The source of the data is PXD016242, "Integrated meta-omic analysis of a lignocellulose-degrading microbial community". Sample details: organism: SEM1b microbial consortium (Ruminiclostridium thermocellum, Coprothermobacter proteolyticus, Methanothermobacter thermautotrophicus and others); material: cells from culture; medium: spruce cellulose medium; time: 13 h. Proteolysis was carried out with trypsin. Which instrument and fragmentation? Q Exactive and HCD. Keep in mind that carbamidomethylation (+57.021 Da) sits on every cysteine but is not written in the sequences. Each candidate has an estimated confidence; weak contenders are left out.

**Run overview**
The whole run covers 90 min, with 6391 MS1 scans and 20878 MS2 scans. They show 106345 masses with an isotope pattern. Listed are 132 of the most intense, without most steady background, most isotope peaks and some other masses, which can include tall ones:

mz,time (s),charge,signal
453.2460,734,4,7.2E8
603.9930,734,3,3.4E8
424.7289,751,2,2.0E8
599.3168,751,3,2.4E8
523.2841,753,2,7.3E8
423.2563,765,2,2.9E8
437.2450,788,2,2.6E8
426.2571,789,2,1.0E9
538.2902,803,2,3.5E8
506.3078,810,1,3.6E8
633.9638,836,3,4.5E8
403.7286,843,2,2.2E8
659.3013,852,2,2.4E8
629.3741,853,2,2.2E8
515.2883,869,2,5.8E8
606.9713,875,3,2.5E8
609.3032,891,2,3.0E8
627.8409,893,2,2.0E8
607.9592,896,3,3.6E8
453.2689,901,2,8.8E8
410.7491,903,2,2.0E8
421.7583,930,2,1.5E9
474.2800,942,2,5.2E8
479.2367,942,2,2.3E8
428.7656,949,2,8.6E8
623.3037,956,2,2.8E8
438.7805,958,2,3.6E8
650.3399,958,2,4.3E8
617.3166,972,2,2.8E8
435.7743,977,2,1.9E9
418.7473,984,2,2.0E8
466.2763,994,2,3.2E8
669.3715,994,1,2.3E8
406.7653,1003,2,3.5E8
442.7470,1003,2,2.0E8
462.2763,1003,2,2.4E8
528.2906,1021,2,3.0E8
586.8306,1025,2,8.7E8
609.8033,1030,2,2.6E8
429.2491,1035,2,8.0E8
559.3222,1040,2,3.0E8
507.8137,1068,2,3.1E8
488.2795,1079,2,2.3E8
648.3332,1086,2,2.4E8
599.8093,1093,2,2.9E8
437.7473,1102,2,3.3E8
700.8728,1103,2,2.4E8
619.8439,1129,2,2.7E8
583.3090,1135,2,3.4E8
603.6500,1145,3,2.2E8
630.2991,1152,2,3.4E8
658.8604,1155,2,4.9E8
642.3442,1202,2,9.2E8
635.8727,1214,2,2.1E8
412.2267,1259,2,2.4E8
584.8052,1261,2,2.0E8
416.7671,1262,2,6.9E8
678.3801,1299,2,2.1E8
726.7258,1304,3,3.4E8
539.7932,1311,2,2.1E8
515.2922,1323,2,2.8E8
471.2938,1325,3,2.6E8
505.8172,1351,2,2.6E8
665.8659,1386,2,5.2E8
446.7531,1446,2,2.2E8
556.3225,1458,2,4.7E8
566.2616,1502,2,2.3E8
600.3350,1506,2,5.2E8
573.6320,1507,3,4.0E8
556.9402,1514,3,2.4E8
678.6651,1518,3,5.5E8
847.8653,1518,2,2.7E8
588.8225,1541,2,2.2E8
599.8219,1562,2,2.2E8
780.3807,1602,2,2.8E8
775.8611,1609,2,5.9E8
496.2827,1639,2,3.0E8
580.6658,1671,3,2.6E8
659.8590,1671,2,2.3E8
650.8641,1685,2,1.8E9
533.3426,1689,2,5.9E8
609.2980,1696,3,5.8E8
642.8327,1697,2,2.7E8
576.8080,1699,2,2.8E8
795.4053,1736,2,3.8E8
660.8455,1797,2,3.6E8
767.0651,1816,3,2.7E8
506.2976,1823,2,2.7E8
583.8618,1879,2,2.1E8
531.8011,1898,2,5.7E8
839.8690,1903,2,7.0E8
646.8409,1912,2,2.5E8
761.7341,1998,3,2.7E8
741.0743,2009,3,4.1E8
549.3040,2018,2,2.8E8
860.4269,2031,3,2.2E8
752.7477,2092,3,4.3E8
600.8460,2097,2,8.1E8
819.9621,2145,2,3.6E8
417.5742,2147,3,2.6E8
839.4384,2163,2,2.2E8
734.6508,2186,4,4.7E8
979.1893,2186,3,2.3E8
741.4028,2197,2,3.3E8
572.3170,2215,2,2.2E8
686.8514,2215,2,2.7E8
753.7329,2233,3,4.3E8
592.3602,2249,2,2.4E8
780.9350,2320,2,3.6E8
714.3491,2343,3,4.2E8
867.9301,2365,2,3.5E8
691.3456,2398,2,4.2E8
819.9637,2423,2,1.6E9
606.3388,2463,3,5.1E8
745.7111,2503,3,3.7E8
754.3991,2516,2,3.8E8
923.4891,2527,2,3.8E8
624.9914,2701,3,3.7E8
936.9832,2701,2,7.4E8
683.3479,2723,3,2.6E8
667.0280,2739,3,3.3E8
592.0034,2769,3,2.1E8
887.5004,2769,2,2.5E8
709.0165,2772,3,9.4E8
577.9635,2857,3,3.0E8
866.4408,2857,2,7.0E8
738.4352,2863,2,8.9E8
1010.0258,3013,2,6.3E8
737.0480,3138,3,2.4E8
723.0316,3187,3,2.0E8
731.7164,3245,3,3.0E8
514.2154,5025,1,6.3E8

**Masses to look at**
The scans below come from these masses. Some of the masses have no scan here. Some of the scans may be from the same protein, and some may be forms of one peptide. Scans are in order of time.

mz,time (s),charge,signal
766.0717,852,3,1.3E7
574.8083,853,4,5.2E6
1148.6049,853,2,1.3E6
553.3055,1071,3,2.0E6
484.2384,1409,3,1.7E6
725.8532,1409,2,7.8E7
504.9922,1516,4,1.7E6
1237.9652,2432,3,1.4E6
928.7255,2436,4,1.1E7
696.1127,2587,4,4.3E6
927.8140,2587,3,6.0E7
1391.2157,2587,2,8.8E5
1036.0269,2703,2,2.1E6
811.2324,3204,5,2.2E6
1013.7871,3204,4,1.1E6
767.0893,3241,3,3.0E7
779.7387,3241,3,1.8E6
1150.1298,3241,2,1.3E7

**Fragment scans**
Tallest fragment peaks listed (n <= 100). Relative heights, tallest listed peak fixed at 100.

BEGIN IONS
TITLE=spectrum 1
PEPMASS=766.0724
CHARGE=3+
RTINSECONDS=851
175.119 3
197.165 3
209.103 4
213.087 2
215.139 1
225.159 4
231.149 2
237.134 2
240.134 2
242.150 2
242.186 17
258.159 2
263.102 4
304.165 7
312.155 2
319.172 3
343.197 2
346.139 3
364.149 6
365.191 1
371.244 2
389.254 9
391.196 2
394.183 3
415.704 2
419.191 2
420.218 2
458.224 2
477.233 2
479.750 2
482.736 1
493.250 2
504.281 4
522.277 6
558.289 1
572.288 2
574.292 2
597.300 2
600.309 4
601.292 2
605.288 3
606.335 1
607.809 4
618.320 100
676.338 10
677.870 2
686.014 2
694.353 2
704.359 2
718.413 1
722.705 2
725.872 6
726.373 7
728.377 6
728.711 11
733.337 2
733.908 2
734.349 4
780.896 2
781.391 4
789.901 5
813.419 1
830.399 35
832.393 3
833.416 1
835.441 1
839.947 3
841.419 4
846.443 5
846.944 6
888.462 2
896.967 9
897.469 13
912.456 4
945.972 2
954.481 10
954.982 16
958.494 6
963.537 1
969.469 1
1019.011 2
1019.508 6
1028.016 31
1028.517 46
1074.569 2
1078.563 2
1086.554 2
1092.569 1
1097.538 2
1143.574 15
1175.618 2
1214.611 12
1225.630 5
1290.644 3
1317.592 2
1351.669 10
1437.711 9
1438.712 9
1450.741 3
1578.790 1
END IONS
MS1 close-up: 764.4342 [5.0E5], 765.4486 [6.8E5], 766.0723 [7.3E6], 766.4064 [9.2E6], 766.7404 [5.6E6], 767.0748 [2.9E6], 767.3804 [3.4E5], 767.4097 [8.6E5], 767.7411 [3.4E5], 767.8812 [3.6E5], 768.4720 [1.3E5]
Ions assigned: y_1 +R = 175.12, y_3 +GS = 319.17, y_4 +T = 420.22, y_6 +PT = 618.32, y_8 +PD = 830.40, y_8++ = 415.70, y_9 +K = 958.49, y_9++ = 479.75, y_10 +Q = 1086.55, y_11 +G = 1143.57, y_11++ = 572.29, y_12 +A = 1214.61, y_12++ = 607.81, y_13 +H = 1351.67, y_13++ = 676.34, y_14 +V = 1450.74, y_14++ = 725.87, y_15 +Q = 1578.79, y_15++ = 789.90, y_16++ +L = 846.44, y_17++ +T = 896.97, y_18++ +D = 954.48, y_19++ +F = 1028.02, y_20+++ +K = 728.38, b_2 +LK = 242.19, b_3 +F = 389.25, b_4 +D = 504.28, b_6 +TL = 718.41, b_13++ = 733.91, b_15++ +PD = 839.95, y_6-H2O = 600.31, y_6-NH3 = 601.29, y_15-H2O++ = 780.90, y_15-NH3++ = 781.39, y_18-NH3++ = 945.97, y_19-H2O++ = 1019.01, y_19-NH3++ = 1019.51, b_2-NH3 = 225.16, b_3-H2O = 371.24, HA internal = 209.10, PD internal = 213.09, TL internal = 215.14, VH internal = 237.13, LQ internal = 242.15, FD internal = 263.10, TLQ internal = 343.20, FDT-H2O internal = 346.14, FDT internal = 364.15, QVH internal = 365.19, KFD internal = 391.20, HAGQ internal = 394.18, DTLQ internal = 458.22, FDTL internal = 477.23, y_14++ M+1 = 726.37, y_20+++ M+1 = 728.71, y_16++ M+1 = 846.94, y_17++ M+1 = 897.47, y_18++ M+1 = 954.98, y_19++ M+1 = 1028.52
Top hit: LKFDTLQVHAGQKPDPTTGSR (confidence 99%)

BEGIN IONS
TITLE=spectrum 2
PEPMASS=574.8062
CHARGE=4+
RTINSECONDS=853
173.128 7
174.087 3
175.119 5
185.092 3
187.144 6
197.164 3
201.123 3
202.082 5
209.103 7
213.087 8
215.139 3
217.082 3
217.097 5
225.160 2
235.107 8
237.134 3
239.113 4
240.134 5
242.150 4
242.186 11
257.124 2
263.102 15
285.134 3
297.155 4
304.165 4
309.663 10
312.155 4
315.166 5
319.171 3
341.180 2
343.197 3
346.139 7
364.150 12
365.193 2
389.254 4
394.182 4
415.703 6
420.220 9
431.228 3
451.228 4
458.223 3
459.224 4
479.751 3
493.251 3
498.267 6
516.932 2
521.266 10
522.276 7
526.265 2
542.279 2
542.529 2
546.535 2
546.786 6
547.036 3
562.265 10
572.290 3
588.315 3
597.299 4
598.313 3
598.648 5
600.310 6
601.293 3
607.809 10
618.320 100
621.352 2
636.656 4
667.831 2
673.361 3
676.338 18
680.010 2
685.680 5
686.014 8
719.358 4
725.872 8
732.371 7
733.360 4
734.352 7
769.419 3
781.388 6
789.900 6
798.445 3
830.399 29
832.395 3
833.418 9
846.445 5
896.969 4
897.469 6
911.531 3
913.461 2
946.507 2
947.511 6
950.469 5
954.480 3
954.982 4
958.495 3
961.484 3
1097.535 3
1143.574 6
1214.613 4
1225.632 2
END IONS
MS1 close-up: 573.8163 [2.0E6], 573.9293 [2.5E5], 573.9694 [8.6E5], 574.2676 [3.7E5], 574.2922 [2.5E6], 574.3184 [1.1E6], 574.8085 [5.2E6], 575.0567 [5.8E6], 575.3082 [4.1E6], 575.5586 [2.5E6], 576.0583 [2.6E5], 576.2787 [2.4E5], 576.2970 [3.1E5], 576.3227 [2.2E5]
Same neutral mass as scan 1, in a different charge state and at about the same time. The peaks in common include that scan's y_12, y_12++, y_13++, y_14++, y_15++, y_16++, y_17++ and y_18++.
Ions assigned: y_1 +R = 175.12, y_3 +GS = 319.17, y_4 +T = 420.22, y_5 +T = 521.27, y_6 +P = 618.32, y_6++ = 309.66, y_8 +PD = 830.40, y_8++ = 415.70, y_9 +K = 958.50, y_9++ = 479.75, y_11 +GQ = 1143.57, y_11++ = 572.29, y_12 +A = 1214.61, y_12++ = 607.81, y_13++ +H = 676.34, y_13+++ = 451.23, y_14++ +V = 725.87, y_15++ +Q = 789.90, y_16++ +L = 846.45, y_17++ +T = 896.97, y_17+++ = 598.31, y_18++ +D = 954.48, y_18+++ = 636.66, y_19+++ +F = 685.68, y_20++++ +K = 546.54, b_2 +LK = 242.19, b_3 +F = 389.25, y_6-H2O = 600.31, y_6-NH3 = 601.29, y_13-NH3++ = 667.83, y_15-NH3++ = 781.39, b_2-NH3 = 225.16, PD-CO internal = 185.09, TL-CO internal = 187.14, HA internal = 209.10, PD internal = 213.09, TL internal = 215.14, DT internal = 217.08, FD-CO internal = 235.11, VH internal = 237.13, LQ internal = 242.15, AGQ internal = 257.12, FD internal = 263.10, KPD internal = 341.18, TLQ internal = 343.20, FDT-H2O internal = 346.14, FDT internal = 364.15, QVH internal = 365.19, HAGQ internal = 394.18, DTLQ internal = 458.22, y_17+++ M+1 = 598.65, y_19+++ M+1 = 686.01, y_17++ M+1 = 897.47, y_18++ M+1 = 954.98
Top hit: LKFDTLQVHAGQKPDPTTGSR (confidence 99%)
Another precursor seems to contribute: NSLTGLPM[+15.9949]GGGK, 2+, precursor 574.29. Ions: b_2 = 202.08, b_3 = 315.17, y_6 = 562.27, y_8 = 732.37, y_9 = 833.42, y_10 = 946.51

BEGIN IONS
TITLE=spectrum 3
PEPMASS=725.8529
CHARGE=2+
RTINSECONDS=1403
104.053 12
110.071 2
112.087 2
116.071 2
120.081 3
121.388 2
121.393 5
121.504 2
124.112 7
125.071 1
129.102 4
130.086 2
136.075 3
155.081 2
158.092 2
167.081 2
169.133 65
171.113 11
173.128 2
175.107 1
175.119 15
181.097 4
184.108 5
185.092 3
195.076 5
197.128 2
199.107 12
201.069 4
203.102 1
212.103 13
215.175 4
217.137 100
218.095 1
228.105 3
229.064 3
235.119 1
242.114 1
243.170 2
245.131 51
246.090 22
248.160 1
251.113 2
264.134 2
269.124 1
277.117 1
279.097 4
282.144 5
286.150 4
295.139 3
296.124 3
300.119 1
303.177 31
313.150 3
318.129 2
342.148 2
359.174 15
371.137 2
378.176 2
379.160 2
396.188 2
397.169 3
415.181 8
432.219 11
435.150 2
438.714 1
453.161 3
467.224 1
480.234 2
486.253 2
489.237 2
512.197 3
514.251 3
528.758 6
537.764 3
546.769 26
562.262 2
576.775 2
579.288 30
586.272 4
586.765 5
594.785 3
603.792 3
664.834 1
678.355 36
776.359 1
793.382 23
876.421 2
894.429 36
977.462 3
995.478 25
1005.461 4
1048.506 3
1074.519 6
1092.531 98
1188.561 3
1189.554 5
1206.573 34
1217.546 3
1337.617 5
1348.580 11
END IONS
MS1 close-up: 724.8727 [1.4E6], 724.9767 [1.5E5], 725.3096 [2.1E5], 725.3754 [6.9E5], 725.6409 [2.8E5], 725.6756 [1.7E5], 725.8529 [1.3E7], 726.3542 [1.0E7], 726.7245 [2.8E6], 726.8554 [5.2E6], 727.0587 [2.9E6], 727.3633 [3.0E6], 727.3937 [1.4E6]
Ions assigned: y_1 +R = 175.12, y_2 +Q = 303.18, y_3 +E = 432.22, y_4 +F = 579.29, y_5 +V = 678.36, y_6 +D = 793.38, y_7 +T = 894.43, y_8 +T = 995.48, y_9 +P = 1092.53, y_9++ = 546.77, y_10 +N = 1206.57, y_10++ = 603.79, y_11 +M = 1337.62, b_2 +IM = 245.13, b_3 +N = 359.17, y_1-NH3 = 158.09, y_2-NH3 = 286.15, y_4-NH3 = 562.26, y_6-NH3 = 776.36, y_7-H2O = 876.42, y_7-H2O++ = 438.71, y_8-H2O = 977.46, y_8-H2O++ = 489.24, y_9-H2O = 1074.52, y_9-H2O++ = 537.76, y_10-H2O = 1188.56, y_10-NH3 = 1189.55, y_10-H2O++ = 594.79, b_3-NH3 = 342.15, a_2 = 217.14, PT-CO internal = 171.11, TT-CO internal = 175.11, PT-H2O internal = 181.10, NP-CO internal = 184.11, TT-H2O internal = 185.09, PT internal = 199.11, TT internal = 203.10, NP internal = 212.10, MN-CO internal = 218.10, MN internal = 246.09, FE internal = 277.12, NPT-H2O internal = 295.14, TTD-H2O internal = 300.12, NPT internal = 313.15, TTD internal = 318.13, PTTD internal = 415.18, PTTDV internal = 514.25, Imm-M = 104.05, Imm-R-NH3 = 112.09, Imm-F = 120.08
Top hit: IMNPTTDVFEQR (confidence 99%)

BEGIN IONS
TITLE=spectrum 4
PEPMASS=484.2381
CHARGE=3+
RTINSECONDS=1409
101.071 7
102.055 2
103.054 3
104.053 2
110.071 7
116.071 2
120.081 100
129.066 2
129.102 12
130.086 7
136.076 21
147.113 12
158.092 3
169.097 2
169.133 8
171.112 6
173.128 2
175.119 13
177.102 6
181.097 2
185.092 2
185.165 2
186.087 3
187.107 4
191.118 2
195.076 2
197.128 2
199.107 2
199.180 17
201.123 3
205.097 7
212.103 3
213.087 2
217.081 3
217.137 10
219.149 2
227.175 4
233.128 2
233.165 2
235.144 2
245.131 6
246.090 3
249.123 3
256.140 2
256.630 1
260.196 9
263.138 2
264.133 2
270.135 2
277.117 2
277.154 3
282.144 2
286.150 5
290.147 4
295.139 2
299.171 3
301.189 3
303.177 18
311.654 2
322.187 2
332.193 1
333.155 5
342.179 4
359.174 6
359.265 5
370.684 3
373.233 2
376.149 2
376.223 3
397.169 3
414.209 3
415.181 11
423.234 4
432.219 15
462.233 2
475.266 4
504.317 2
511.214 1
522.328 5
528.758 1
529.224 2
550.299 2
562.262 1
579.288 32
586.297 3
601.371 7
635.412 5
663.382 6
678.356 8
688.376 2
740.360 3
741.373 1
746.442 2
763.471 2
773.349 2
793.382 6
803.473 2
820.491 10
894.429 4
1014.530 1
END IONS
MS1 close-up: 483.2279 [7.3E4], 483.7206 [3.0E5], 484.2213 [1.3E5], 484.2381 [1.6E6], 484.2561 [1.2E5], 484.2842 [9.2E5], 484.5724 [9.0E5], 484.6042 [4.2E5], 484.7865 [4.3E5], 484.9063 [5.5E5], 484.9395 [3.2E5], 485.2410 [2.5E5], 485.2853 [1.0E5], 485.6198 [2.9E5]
Same neutral mass as scan 3, in a different charge state and at about the same time. Shared peaks include scan 3's b_3, y_1, y_2, y_3, y_4, y_5, y_6 and y_7.
Ions assigned: y_1 +R = 175.12, y_2 +Q = 303.18, y_3 +E = 432.22, y_4 +F = 579.29, y_4++ = 290.15, y_5 +V = 678.36, y_6 +D = 793.38, y_7 +T = 894.43, b_2 +IM = 245.13, b_3 +N = 359.17, b_7 = 773.35, y_1-NH3 = 158.09, y_2-NH3 = 286.15, y_3-H2O = 414.21, y_4-NH3 = 562.26, a_2 = 217.14, PT-CO internal = 171.11, PT-H2O internal = 181.10, PT internal = 199.11, NP internal = 212.10, TD internal = 217.08, MN internal = 246.09, FE-CO internal = 249.12, FE internal = 277.12, PTTD internal = 415.18, Imm-Q = 101.07, Imm-E = 102.06, Imm-M = 104.05, Imm-F = 120.08
Top hit: IMNPTTDVFEQR (confidence 99%)

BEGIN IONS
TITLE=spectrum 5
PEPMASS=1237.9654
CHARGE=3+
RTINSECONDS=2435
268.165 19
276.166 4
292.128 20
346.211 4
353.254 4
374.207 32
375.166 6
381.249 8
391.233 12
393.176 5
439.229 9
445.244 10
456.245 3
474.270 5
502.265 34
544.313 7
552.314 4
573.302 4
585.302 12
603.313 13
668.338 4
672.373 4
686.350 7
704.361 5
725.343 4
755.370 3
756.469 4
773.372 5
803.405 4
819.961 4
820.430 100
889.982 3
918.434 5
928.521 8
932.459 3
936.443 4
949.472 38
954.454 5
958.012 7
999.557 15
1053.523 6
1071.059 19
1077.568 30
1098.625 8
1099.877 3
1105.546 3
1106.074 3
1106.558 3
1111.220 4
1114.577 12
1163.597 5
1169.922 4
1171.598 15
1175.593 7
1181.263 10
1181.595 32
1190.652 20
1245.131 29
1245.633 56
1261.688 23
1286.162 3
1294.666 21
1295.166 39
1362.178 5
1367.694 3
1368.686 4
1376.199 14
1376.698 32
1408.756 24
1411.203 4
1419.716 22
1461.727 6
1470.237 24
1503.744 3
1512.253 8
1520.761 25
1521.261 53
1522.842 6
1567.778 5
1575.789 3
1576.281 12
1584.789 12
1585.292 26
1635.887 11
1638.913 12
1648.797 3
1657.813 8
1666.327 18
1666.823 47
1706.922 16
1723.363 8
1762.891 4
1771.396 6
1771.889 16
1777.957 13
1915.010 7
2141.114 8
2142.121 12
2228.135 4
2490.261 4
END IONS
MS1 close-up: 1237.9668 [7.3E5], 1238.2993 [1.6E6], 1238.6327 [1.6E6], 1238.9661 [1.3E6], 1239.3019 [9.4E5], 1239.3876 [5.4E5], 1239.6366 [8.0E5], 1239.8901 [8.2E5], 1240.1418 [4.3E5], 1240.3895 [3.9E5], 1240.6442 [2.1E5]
Ions assigned: y_2 +TR = 276.17, y_3 +Y = 439.23, y_4 +I = 552.31, y_7 +PGN = 820.43, y_8 +E = 949.47, y_9 +K = 1077.57, y_10 +L = 1190.65, y_11 +A = 1261.69, y_12 +F = 1408.76, y_14 +NL = 1635.89, y_15 +A = 1706.92, y_16 +A = 1777.96, y_17 +H = 1915.01, y_17++ = 958.01, y_19 +PE = 2141.11, y_19++ = 1071.06, y_20 +S = 2228.14, y_20++ = 1114.58, y_21++ +N = 1171.60, y_22++ +F = 1245.13, y_23++ +V = 1294.67, y_24++ +Y = 1376.20, y_25++ +S = 1419.72, y_26++ +T = 1470.24, y_27++ +T = 1520.76, y_28++ +Q = 1584.79, y_29++ +Y = 1666.33, y_31++ +PI = 1771.40, y_31+++ = 1181.26, b_3 +AVP = 268.17, b_4 +I = 381.25, b_5 +Y = 544.31, b_6 +Q = 672.37, y_7-NH3 = 803.41, y_23-NH3++ = 1286.16, y_24-NH3++ = 1367.69, y_25-NH3++ = 1411.20, y_26-NH3++ = 1461.73, y_27-NH3++ = 1512.25, y_28-H2O++ = 1575.79, y_28-NH3++ = 1576.28, y_29-NH3++ = 1657.81, y_31-NH3++ = 1762.89, b_10-H2O = 1106.56, a_4 = 353.25, YQ internal = 292.13, PIY internal = 374.21, YQT-H2O internal = 375.17, YQT internal = 393.18, PIYQ internal = 502.27, PIYQT internal = 603.31, PIYQTT internal = 704.36, y_31+++ M+1 = 1181.60, y_22++ M+1 = 1245.63, y_23++ M+1 = 1295.17, y_24++ M+1 = 1376.70, y_27++ M+1 = 1521.26, y_28++ M+1 = 1585.29, y_29++ M+1 = 1666.82, y_31++ M+1 = 1771.89, y_19 M+1 = 2142.12
Top hit: AVPIYQTTSYVFNSPEHAANLFALKEPGNIYTR (confidence 99%)

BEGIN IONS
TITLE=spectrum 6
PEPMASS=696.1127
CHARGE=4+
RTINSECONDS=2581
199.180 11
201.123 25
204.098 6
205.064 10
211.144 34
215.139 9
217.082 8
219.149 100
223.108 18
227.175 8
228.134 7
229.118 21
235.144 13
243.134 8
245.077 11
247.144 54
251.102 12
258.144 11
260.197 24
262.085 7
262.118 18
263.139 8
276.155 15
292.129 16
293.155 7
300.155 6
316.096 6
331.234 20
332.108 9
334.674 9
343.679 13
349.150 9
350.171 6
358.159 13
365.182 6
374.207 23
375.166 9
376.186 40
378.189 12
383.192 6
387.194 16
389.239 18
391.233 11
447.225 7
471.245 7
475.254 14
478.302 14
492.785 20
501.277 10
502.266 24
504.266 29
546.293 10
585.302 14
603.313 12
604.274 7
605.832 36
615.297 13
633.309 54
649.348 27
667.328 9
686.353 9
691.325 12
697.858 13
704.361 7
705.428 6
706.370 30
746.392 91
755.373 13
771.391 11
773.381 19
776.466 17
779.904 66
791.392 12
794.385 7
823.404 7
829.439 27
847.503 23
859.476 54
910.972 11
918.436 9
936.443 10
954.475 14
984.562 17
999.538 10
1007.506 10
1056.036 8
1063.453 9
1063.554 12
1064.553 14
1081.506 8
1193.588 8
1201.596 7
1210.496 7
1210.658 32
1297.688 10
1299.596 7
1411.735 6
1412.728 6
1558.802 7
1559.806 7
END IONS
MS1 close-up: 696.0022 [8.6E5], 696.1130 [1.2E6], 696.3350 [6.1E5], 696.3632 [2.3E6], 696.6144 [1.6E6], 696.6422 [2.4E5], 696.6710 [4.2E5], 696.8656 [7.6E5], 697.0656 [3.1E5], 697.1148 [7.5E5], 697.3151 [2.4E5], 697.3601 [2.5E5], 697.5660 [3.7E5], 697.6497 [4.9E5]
Compared with scan 5, this peptide measures about 930.45 Da lighter. Shifted by that mass: scan 5's y_10 to 260.20 (y_2 here), y_11 to 331.23 (y_3 here), y_12 to 478.30 (y_4 here), y_14 to 705.43 (y_6 here), y_15 to 776.47 (y_7 here).
Ions assigned: y_2 +LK = 260.20, y_3 +A = 331.23, y_4 +F = 478.30, y_6 +NL = 705.43, y_7 +A = 776.47, y_8 +A = 847.50, y_9 +H = 984.56, y_9++ = 492.79, y_11 +PE = 1210.66, y_11++ = 605.83, y_12 +S = 1297.69, y_12++ = 649.35, y_13 +N = 1411.74, y_13++ = 706.37, y_13+++ = 471.25, y_14 +F = 1558.80, y_14++ = 779.90, y_15++ +V = 829.44, y_16++ +Y = 910.97, y_13-NH3++ = 697.86, y_14-NH3++ = 771.39, FNS internal = 349.15, SYV internal = 350.17, PIY internal = 374.21, PIYQ internal = 502.27, PIYQT internal = 603.31, PIYQTT internal = 704.36, y_13 M+1 = 1412.73, y_14 M+1 = 1559.81
Top hit: AVPIYQTTSYVFNSPEHAANLFALK (confidence 99%)

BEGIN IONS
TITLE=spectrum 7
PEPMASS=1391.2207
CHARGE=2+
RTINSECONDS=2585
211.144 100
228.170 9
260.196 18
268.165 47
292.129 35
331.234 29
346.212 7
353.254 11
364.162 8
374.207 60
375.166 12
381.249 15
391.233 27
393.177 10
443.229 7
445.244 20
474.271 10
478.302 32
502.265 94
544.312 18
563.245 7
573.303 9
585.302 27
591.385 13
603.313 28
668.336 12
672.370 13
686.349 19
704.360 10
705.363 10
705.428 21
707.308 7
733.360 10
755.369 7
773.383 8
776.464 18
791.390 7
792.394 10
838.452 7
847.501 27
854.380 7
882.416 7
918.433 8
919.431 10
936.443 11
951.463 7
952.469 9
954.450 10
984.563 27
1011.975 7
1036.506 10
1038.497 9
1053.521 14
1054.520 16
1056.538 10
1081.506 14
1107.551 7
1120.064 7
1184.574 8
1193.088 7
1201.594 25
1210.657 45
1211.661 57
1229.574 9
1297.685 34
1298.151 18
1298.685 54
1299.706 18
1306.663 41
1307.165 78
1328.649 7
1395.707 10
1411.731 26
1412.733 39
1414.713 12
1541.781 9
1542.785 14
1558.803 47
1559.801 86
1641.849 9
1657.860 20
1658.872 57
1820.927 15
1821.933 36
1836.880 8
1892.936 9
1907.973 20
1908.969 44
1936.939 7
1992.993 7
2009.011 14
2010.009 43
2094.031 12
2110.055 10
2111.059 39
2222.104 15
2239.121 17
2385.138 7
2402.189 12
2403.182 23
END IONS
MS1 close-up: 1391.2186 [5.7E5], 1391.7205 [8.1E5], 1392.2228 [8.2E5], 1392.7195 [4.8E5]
The same neutral mass as scan 6, in a different charge state and at about the same time. Shared peaks include scan 6's y_6, y_7, y_8, y_9, y_11, y_12, y_13 and y_14.
Ions assigned: y_2 +LK = 260.20, y_3 +A = 331.23, y_4 +F = 478.30, y_5 +L = 591.39, y_6 +N = 705.43, y_7 +A = 776.46, y_8 +A = 847.50, y_9 +H = 984.56, y_11 +PE = 1210.66, y_12 +S = 1297.69, y_13 +N = 1411.73, y_14 +F = 1558.80, y_15 +V = 1657.86, y_16 +Y = 1820.93, y_17 +S = 1907.97, y_18 +T = 2009.01, y_19 +T = 2110.06, b_3 +AVP = 268.17, b_4 +I = 381.25, b_5 +Y = 544.31, b_6 +Q = 672.37, y_14-NH3 = 1541.78, a_4 = 353.25, PEH internal = 364.16, PIY internal = 374.21, YQT-H2O internal = 375.17, YQT internal = 393.18, PIYQ internal = 502.27, PIYQT internal = 603.31, PIYQTT internal = 704.36, y_11 M+1 = 1211.66, y_12 M+1 = 1298.69, y_13 M+1 = 1412.73, y_14-NH3 M+1 = 1542.79, y_14 M+1 = 1559.80, y_17 M+1 = 1908.97
Top hit: AVPIYQTTSYVFNSPEHAANLFALK (confidence 99%)

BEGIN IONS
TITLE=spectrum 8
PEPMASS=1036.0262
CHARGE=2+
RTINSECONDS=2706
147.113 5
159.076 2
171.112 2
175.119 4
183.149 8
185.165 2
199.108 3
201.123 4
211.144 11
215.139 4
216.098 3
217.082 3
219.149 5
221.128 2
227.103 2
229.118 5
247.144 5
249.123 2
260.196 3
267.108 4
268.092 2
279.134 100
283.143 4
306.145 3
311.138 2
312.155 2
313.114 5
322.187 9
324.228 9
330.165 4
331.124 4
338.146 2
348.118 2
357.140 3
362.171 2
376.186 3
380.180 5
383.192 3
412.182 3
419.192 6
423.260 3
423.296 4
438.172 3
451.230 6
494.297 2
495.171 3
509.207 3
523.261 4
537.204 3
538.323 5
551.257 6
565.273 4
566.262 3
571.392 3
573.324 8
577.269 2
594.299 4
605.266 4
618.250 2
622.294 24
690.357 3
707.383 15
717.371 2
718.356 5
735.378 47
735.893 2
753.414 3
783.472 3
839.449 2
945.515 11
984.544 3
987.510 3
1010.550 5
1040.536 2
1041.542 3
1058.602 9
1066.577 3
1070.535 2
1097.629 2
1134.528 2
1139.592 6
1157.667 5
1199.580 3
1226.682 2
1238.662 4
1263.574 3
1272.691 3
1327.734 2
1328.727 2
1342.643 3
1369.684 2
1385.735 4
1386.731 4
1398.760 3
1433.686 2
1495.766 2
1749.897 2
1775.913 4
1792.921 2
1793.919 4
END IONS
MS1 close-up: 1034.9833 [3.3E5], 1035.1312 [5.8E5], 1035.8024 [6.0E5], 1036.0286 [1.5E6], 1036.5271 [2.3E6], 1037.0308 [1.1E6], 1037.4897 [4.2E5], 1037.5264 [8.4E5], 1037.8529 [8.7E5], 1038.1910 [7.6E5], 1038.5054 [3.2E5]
Ions assigned: y_2 +PY = 279.13, y_3 +T = 380.18, b_3 +IAH = 322.19, b_4 +E = 451.23, b_5 +N = 565.27, b_6 +G = 622.29, b_7 +I = 735.38, b_9 +PL = 945.52, b_10 +I = 1058.60, b_11 +V = 1157.67, b_12 +D = 1272.69, b_13 +N = 1386.73, b_17 = 1792.92, y_3-H2O = 362.17, y_4-H2O = 419.19, y_5-H2O = 566.26, b_6-NH3 = 605.27, b_7-H2O = 717.37, b_7-NH3 = 718.36, a_6 = 594.30, a_7 = 707.38, GT internal = 159.08, GI internal = 171.11, IP-CO internal = 183.15, TP internal = 199.11, IP internal = 211.14, NT internal = 216.10, TF-CO internal = 221.13, TF internal = 249.12, HE internal = 267.11, TFG internal = 306.15, DNT-H2O internal = 313.11, IPL internal = 324.23, DNT internal = 331.12, AHE internal = 338.15, PLIV internal = 423.30, HENG internal = 438.17, PLIVD internal = 538.32, b_17 M+1 = 1793.92
Top hit: IAHENGIPLIVDNTFGTPY (confidence 99%)

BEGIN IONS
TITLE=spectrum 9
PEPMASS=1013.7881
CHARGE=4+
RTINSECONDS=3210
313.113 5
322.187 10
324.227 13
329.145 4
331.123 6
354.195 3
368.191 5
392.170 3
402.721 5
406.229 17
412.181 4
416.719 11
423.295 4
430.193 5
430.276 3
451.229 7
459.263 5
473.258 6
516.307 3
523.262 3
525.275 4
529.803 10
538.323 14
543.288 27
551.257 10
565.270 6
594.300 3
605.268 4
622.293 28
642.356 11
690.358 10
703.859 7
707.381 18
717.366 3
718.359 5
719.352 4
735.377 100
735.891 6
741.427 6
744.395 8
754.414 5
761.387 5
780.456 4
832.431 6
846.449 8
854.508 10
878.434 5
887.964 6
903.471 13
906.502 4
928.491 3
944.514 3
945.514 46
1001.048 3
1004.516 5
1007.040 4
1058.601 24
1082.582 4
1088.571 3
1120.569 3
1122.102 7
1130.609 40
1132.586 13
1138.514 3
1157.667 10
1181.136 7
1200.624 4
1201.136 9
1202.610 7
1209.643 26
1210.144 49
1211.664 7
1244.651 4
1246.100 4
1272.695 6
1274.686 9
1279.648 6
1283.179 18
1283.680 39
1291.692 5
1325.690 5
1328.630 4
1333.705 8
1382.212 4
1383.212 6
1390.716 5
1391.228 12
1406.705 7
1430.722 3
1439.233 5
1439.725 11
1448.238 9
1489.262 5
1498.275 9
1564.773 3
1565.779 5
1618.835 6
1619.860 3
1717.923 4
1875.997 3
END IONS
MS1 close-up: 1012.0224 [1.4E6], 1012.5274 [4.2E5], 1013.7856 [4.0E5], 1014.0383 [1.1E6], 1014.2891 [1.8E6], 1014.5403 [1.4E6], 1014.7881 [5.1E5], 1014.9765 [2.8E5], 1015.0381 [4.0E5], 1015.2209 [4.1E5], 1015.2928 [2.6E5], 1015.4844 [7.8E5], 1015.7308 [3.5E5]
Relative to scan 8, this peptide measures about 1981.09 Da heavier. The peaks in common include that scan's b_4, b_5, b_6, b_7, b_9, b_10, b_11 and b_12.
Ions assigned: y_4 = 406.23, y_5 +H = 543.29, y_6 +V = 642.36, y_7 +V = 741.43, y_8 +I = 854.51, y_12 = 1244.65, y_20++ = 1130.61, y_21++ +T = 1181.14, y_22++ +G = 1209.64, y_23++ +F = 1283.18, y_24++ +T = 1333.71, y_25++ +N = 1390.72, y_26++ +D = 1448.24, b_3 +IAH = 322.19, b_4 +E = 451.23, b_5 +N = 565.27, b_6 +G = 622.29, b_7 +I = 735.38, b_7++ = 368.19, b_8 +P = 832.43, b_8++ = 416.72, b_9 +L = 945.51, b_9++ = 473.26, b_10 +I = 1058.60, b_10++ = 529.80, b_11 +V = 1157.67, b_12 +D = 1272.70, b_14++ +NT = 744.40, y_5-H2O = 525.28, y_20-NH3++ = 1122.10, y_22-NH3++ = 1201.14, y_25-NH3++ = 1382.21, y_26-H2O++ = 1439.23, y_26-NH3++ = 1439.73, y_27-NH3++ = 1489.26, b_6-NH3 = 605.27, b_7-H2O = 717.37, b_9-NH3 = 928.49, b_17-H2O++ = 887.96, b_27-NH3++ = 1498.28, a_6 = 594.30, a_7 = 707.38, DNT-H2O internal = 313.11, IPL internal = 324.23, VDN internal = 329.15, DNT internal = 331.12, PLIV internal = 423.30, VDNT internal = 430.19, PLIVD internal = 538.32, y_22++ M+1 = 1210.14, y_23++ M+1 = 1283.68, y_25++ M+1 = 1391.23
Top hit: IAHENGIPLIVDNTFGTPYLIRPFEFGADIVVHSATK (confidence 99%)

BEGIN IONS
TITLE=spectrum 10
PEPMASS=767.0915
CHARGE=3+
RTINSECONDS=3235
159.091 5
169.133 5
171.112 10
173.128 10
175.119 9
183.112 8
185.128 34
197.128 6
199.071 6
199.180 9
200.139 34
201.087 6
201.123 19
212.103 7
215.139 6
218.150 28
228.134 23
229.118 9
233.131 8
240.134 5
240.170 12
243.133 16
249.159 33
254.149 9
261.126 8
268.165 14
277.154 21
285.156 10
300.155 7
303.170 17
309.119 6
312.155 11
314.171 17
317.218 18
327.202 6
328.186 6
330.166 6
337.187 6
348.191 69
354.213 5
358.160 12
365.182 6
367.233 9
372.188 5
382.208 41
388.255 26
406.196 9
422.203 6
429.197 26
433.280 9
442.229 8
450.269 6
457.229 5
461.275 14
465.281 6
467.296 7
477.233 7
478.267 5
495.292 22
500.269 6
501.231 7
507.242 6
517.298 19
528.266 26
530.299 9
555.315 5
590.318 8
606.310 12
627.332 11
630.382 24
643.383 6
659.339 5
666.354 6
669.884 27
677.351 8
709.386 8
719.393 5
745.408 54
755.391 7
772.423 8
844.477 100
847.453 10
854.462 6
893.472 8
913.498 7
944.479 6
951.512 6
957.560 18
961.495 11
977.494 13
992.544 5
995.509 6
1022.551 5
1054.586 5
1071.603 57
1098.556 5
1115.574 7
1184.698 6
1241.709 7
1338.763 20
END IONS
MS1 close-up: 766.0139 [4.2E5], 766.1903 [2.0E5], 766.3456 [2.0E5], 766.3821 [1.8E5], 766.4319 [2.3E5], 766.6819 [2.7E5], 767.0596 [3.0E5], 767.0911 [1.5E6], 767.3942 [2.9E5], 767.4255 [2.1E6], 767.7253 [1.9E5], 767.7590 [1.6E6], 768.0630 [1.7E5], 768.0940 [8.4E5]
Ions assigned: y_2 +AK = 218.15, y_3 +V = 317.22, y_4 +A = 388.26, y_5 +E = 517.30, y_6 +I = 630.38, y_7 +D = 745.41, y_8 +V = 844.48, y_9 +I = 957.56, y_10 +N = 1071.60, y_11 +I = 1184.70, y_12 +G = 1241.71, y_13 +P = 1338.76, y_13++ = 669.88, b_2 +AL = 185.13, b_3 +Y = 348.19, b_4 +I = 461.28, b_5 +E = 590.32, b_6 +S = 677.35, b_8 +LG = 847.45, b_9 +N = 961.50, b_11 +PG = 1115.57, y_2-H2O = 200.14, y_2-NH3 = 201.12, y_5-NH3 = 500.27, y_10-NH3 = 1054.59, b_6-H2O = 659.34, b_7-H2O = 772.42, b_9-NH3 = 944.48, a_4 = 433.28, LG internal = 171.11, EA internal = 201.09, NP internal = 212.10, IE-CO internal = 215.14, IN internal = 228.13, DI internal = 229.12, IE internal = 243.13, LY-CO internal = 249.16, PGI internal = 268.17, LY internal = 277.15, LGN internal = 285.16, EAV internal = 300.16, IES-H2O internal = 312.16, IEA internal = 314.17, NIV internal = 327.20, IVD internal = 328.19, IES internal = 330.17, DIE internal = 358.16, SLGN internal = 372.19, LGNP internal = 382.21, YIE internal = 406.20, DIEA internal = 429.20, NIVD internal = 442.23, VDIE internal = 457.23, PGINI internal = 495.29
Top hit: ALYIESLGNPGINIVDIEAVAK (confidence 99%)

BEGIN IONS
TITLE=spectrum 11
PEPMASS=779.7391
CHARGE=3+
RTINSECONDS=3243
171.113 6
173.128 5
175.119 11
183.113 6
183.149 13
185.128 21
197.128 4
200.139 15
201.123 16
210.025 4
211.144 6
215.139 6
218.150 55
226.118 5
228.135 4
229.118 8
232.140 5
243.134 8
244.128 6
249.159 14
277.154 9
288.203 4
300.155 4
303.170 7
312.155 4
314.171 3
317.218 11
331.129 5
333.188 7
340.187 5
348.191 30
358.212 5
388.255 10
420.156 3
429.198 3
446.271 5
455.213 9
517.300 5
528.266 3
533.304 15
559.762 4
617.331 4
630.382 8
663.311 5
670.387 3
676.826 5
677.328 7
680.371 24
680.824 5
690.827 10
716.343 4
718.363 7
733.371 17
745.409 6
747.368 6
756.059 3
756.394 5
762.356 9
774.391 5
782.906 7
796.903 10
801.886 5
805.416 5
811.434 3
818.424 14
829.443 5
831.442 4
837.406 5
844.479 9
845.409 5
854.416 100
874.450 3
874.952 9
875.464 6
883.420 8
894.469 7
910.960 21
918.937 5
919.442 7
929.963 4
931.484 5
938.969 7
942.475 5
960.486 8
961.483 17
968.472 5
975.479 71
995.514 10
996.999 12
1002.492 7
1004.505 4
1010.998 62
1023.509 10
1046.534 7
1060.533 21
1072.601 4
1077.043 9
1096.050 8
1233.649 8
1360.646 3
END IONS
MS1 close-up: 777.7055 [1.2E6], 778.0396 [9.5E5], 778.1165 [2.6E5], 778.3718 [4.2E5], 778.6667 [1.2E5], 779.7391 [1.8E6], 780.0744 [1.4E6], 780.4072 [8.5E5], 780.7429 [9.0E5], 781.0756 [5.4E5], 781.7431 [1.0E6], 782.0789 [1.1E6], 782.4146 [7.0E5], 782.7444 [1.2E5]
Ions assigned: none
Top hit: no reliable match

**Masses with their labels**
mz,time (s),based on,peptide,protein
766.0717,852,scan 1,LKFDTLQVHAGQKPDPTTGSR,O-acetylhomoserine/O-acetylserine sulfhydrylase (A3DGI4)
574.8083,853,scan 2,LKFDTLQVHAGQKPDPTTGSR,O-acetylhomoserine/O-acetylserine sulfhydrylase (A3DGI4)
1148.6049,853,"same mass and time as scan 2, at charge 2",LKFDTLQVHAGQKPDPTTGSR,O-acetylhomoserine/O-acetylserine sulfhydrylase (A3DGI4)
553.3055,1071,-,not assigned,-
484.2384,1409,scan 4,IMNPTTDVFEQR,O-acetylhomoserine/O-acetylserine sulfhydrylase (A3DGI4)
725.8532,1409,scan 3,IMNPTTDVFEQR,O-acetylhomoserine/O-acetylserine sulfhydrylase (A3DGI4)
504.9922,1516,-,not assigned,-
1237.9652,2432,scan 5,AVPIYQTTSYVFNSPEHAANLFALKEPGNIYTR,O-acetylhomoserine/O-acetylserine sulfhydrylase (A3DGI4)
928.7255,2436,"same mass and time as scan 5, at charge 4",AVPIYQTTSYVFNSPEHAANLFALKEPGNIYTR,O-acetylhomoserine/O-acetylserine sulfhydrylase (A3DGI4)
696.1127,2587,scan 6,AVPIYQTTSYVFNSPEHAANLFALK,O-acetylhomoserine/O-acetylserine sulfhydrylase (A3DGI4)
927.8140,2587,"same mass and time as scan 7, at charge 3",AVPIYQTTSYVFNSPEHAANLFALK,O-acetylhomoserine/O-acetylserine sulfhydrylase (A3DGI4)
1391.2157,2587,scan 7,AVPIYQTTSYVFNSPEHAANLFALK,O-acetylhomoserine/O-acetylserine sulfhydrylase (A3DGI4)
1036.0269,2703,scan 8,IAHENGIPLIVDNTFGTPY,O-acetylhomoserine/O-acetylserine sulfhydrylase (A3DGI4)
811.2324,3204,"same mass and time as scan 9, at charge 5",IAHENGIPLIVDNTFGTPYLIRPFEFGADIVVHSATK,O-acetylhomoserine/O-acetylserine sulfhydrylase (A3DGI4)
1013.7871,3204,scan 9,IAHENGIPLIVDNTFGTPYLIRPFEFGADIVVHSATK,O-acetylhomoserine/O-acetylserine sulfhydrylase (A3DGI4)
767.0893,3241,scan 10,ALYIESLGNPGINIVDIEAVAK,O-acetylhomoserine/O-acetylserine sulfhydrylase (A3DGI4)
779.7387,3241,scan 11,not assigned,-
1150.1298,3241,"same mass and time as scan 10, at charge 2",ALYIESLGNPGINIVDIEAVAK,O-acetylhomoserine/O-acetylserine sulfhydrylase (A3DGI4)

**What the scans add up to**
- Scans 1, 2, 3, 4, 5, 6, 7, 8, 9 and 10: 7 peptides of O-acetylhomoserine/O-acetylserine sulfhydrylase (Cthe_1842, A3DGI4, Acetivibrio thermocellus). These scans cover residues 6-71 and 151-209 of its 430 residues.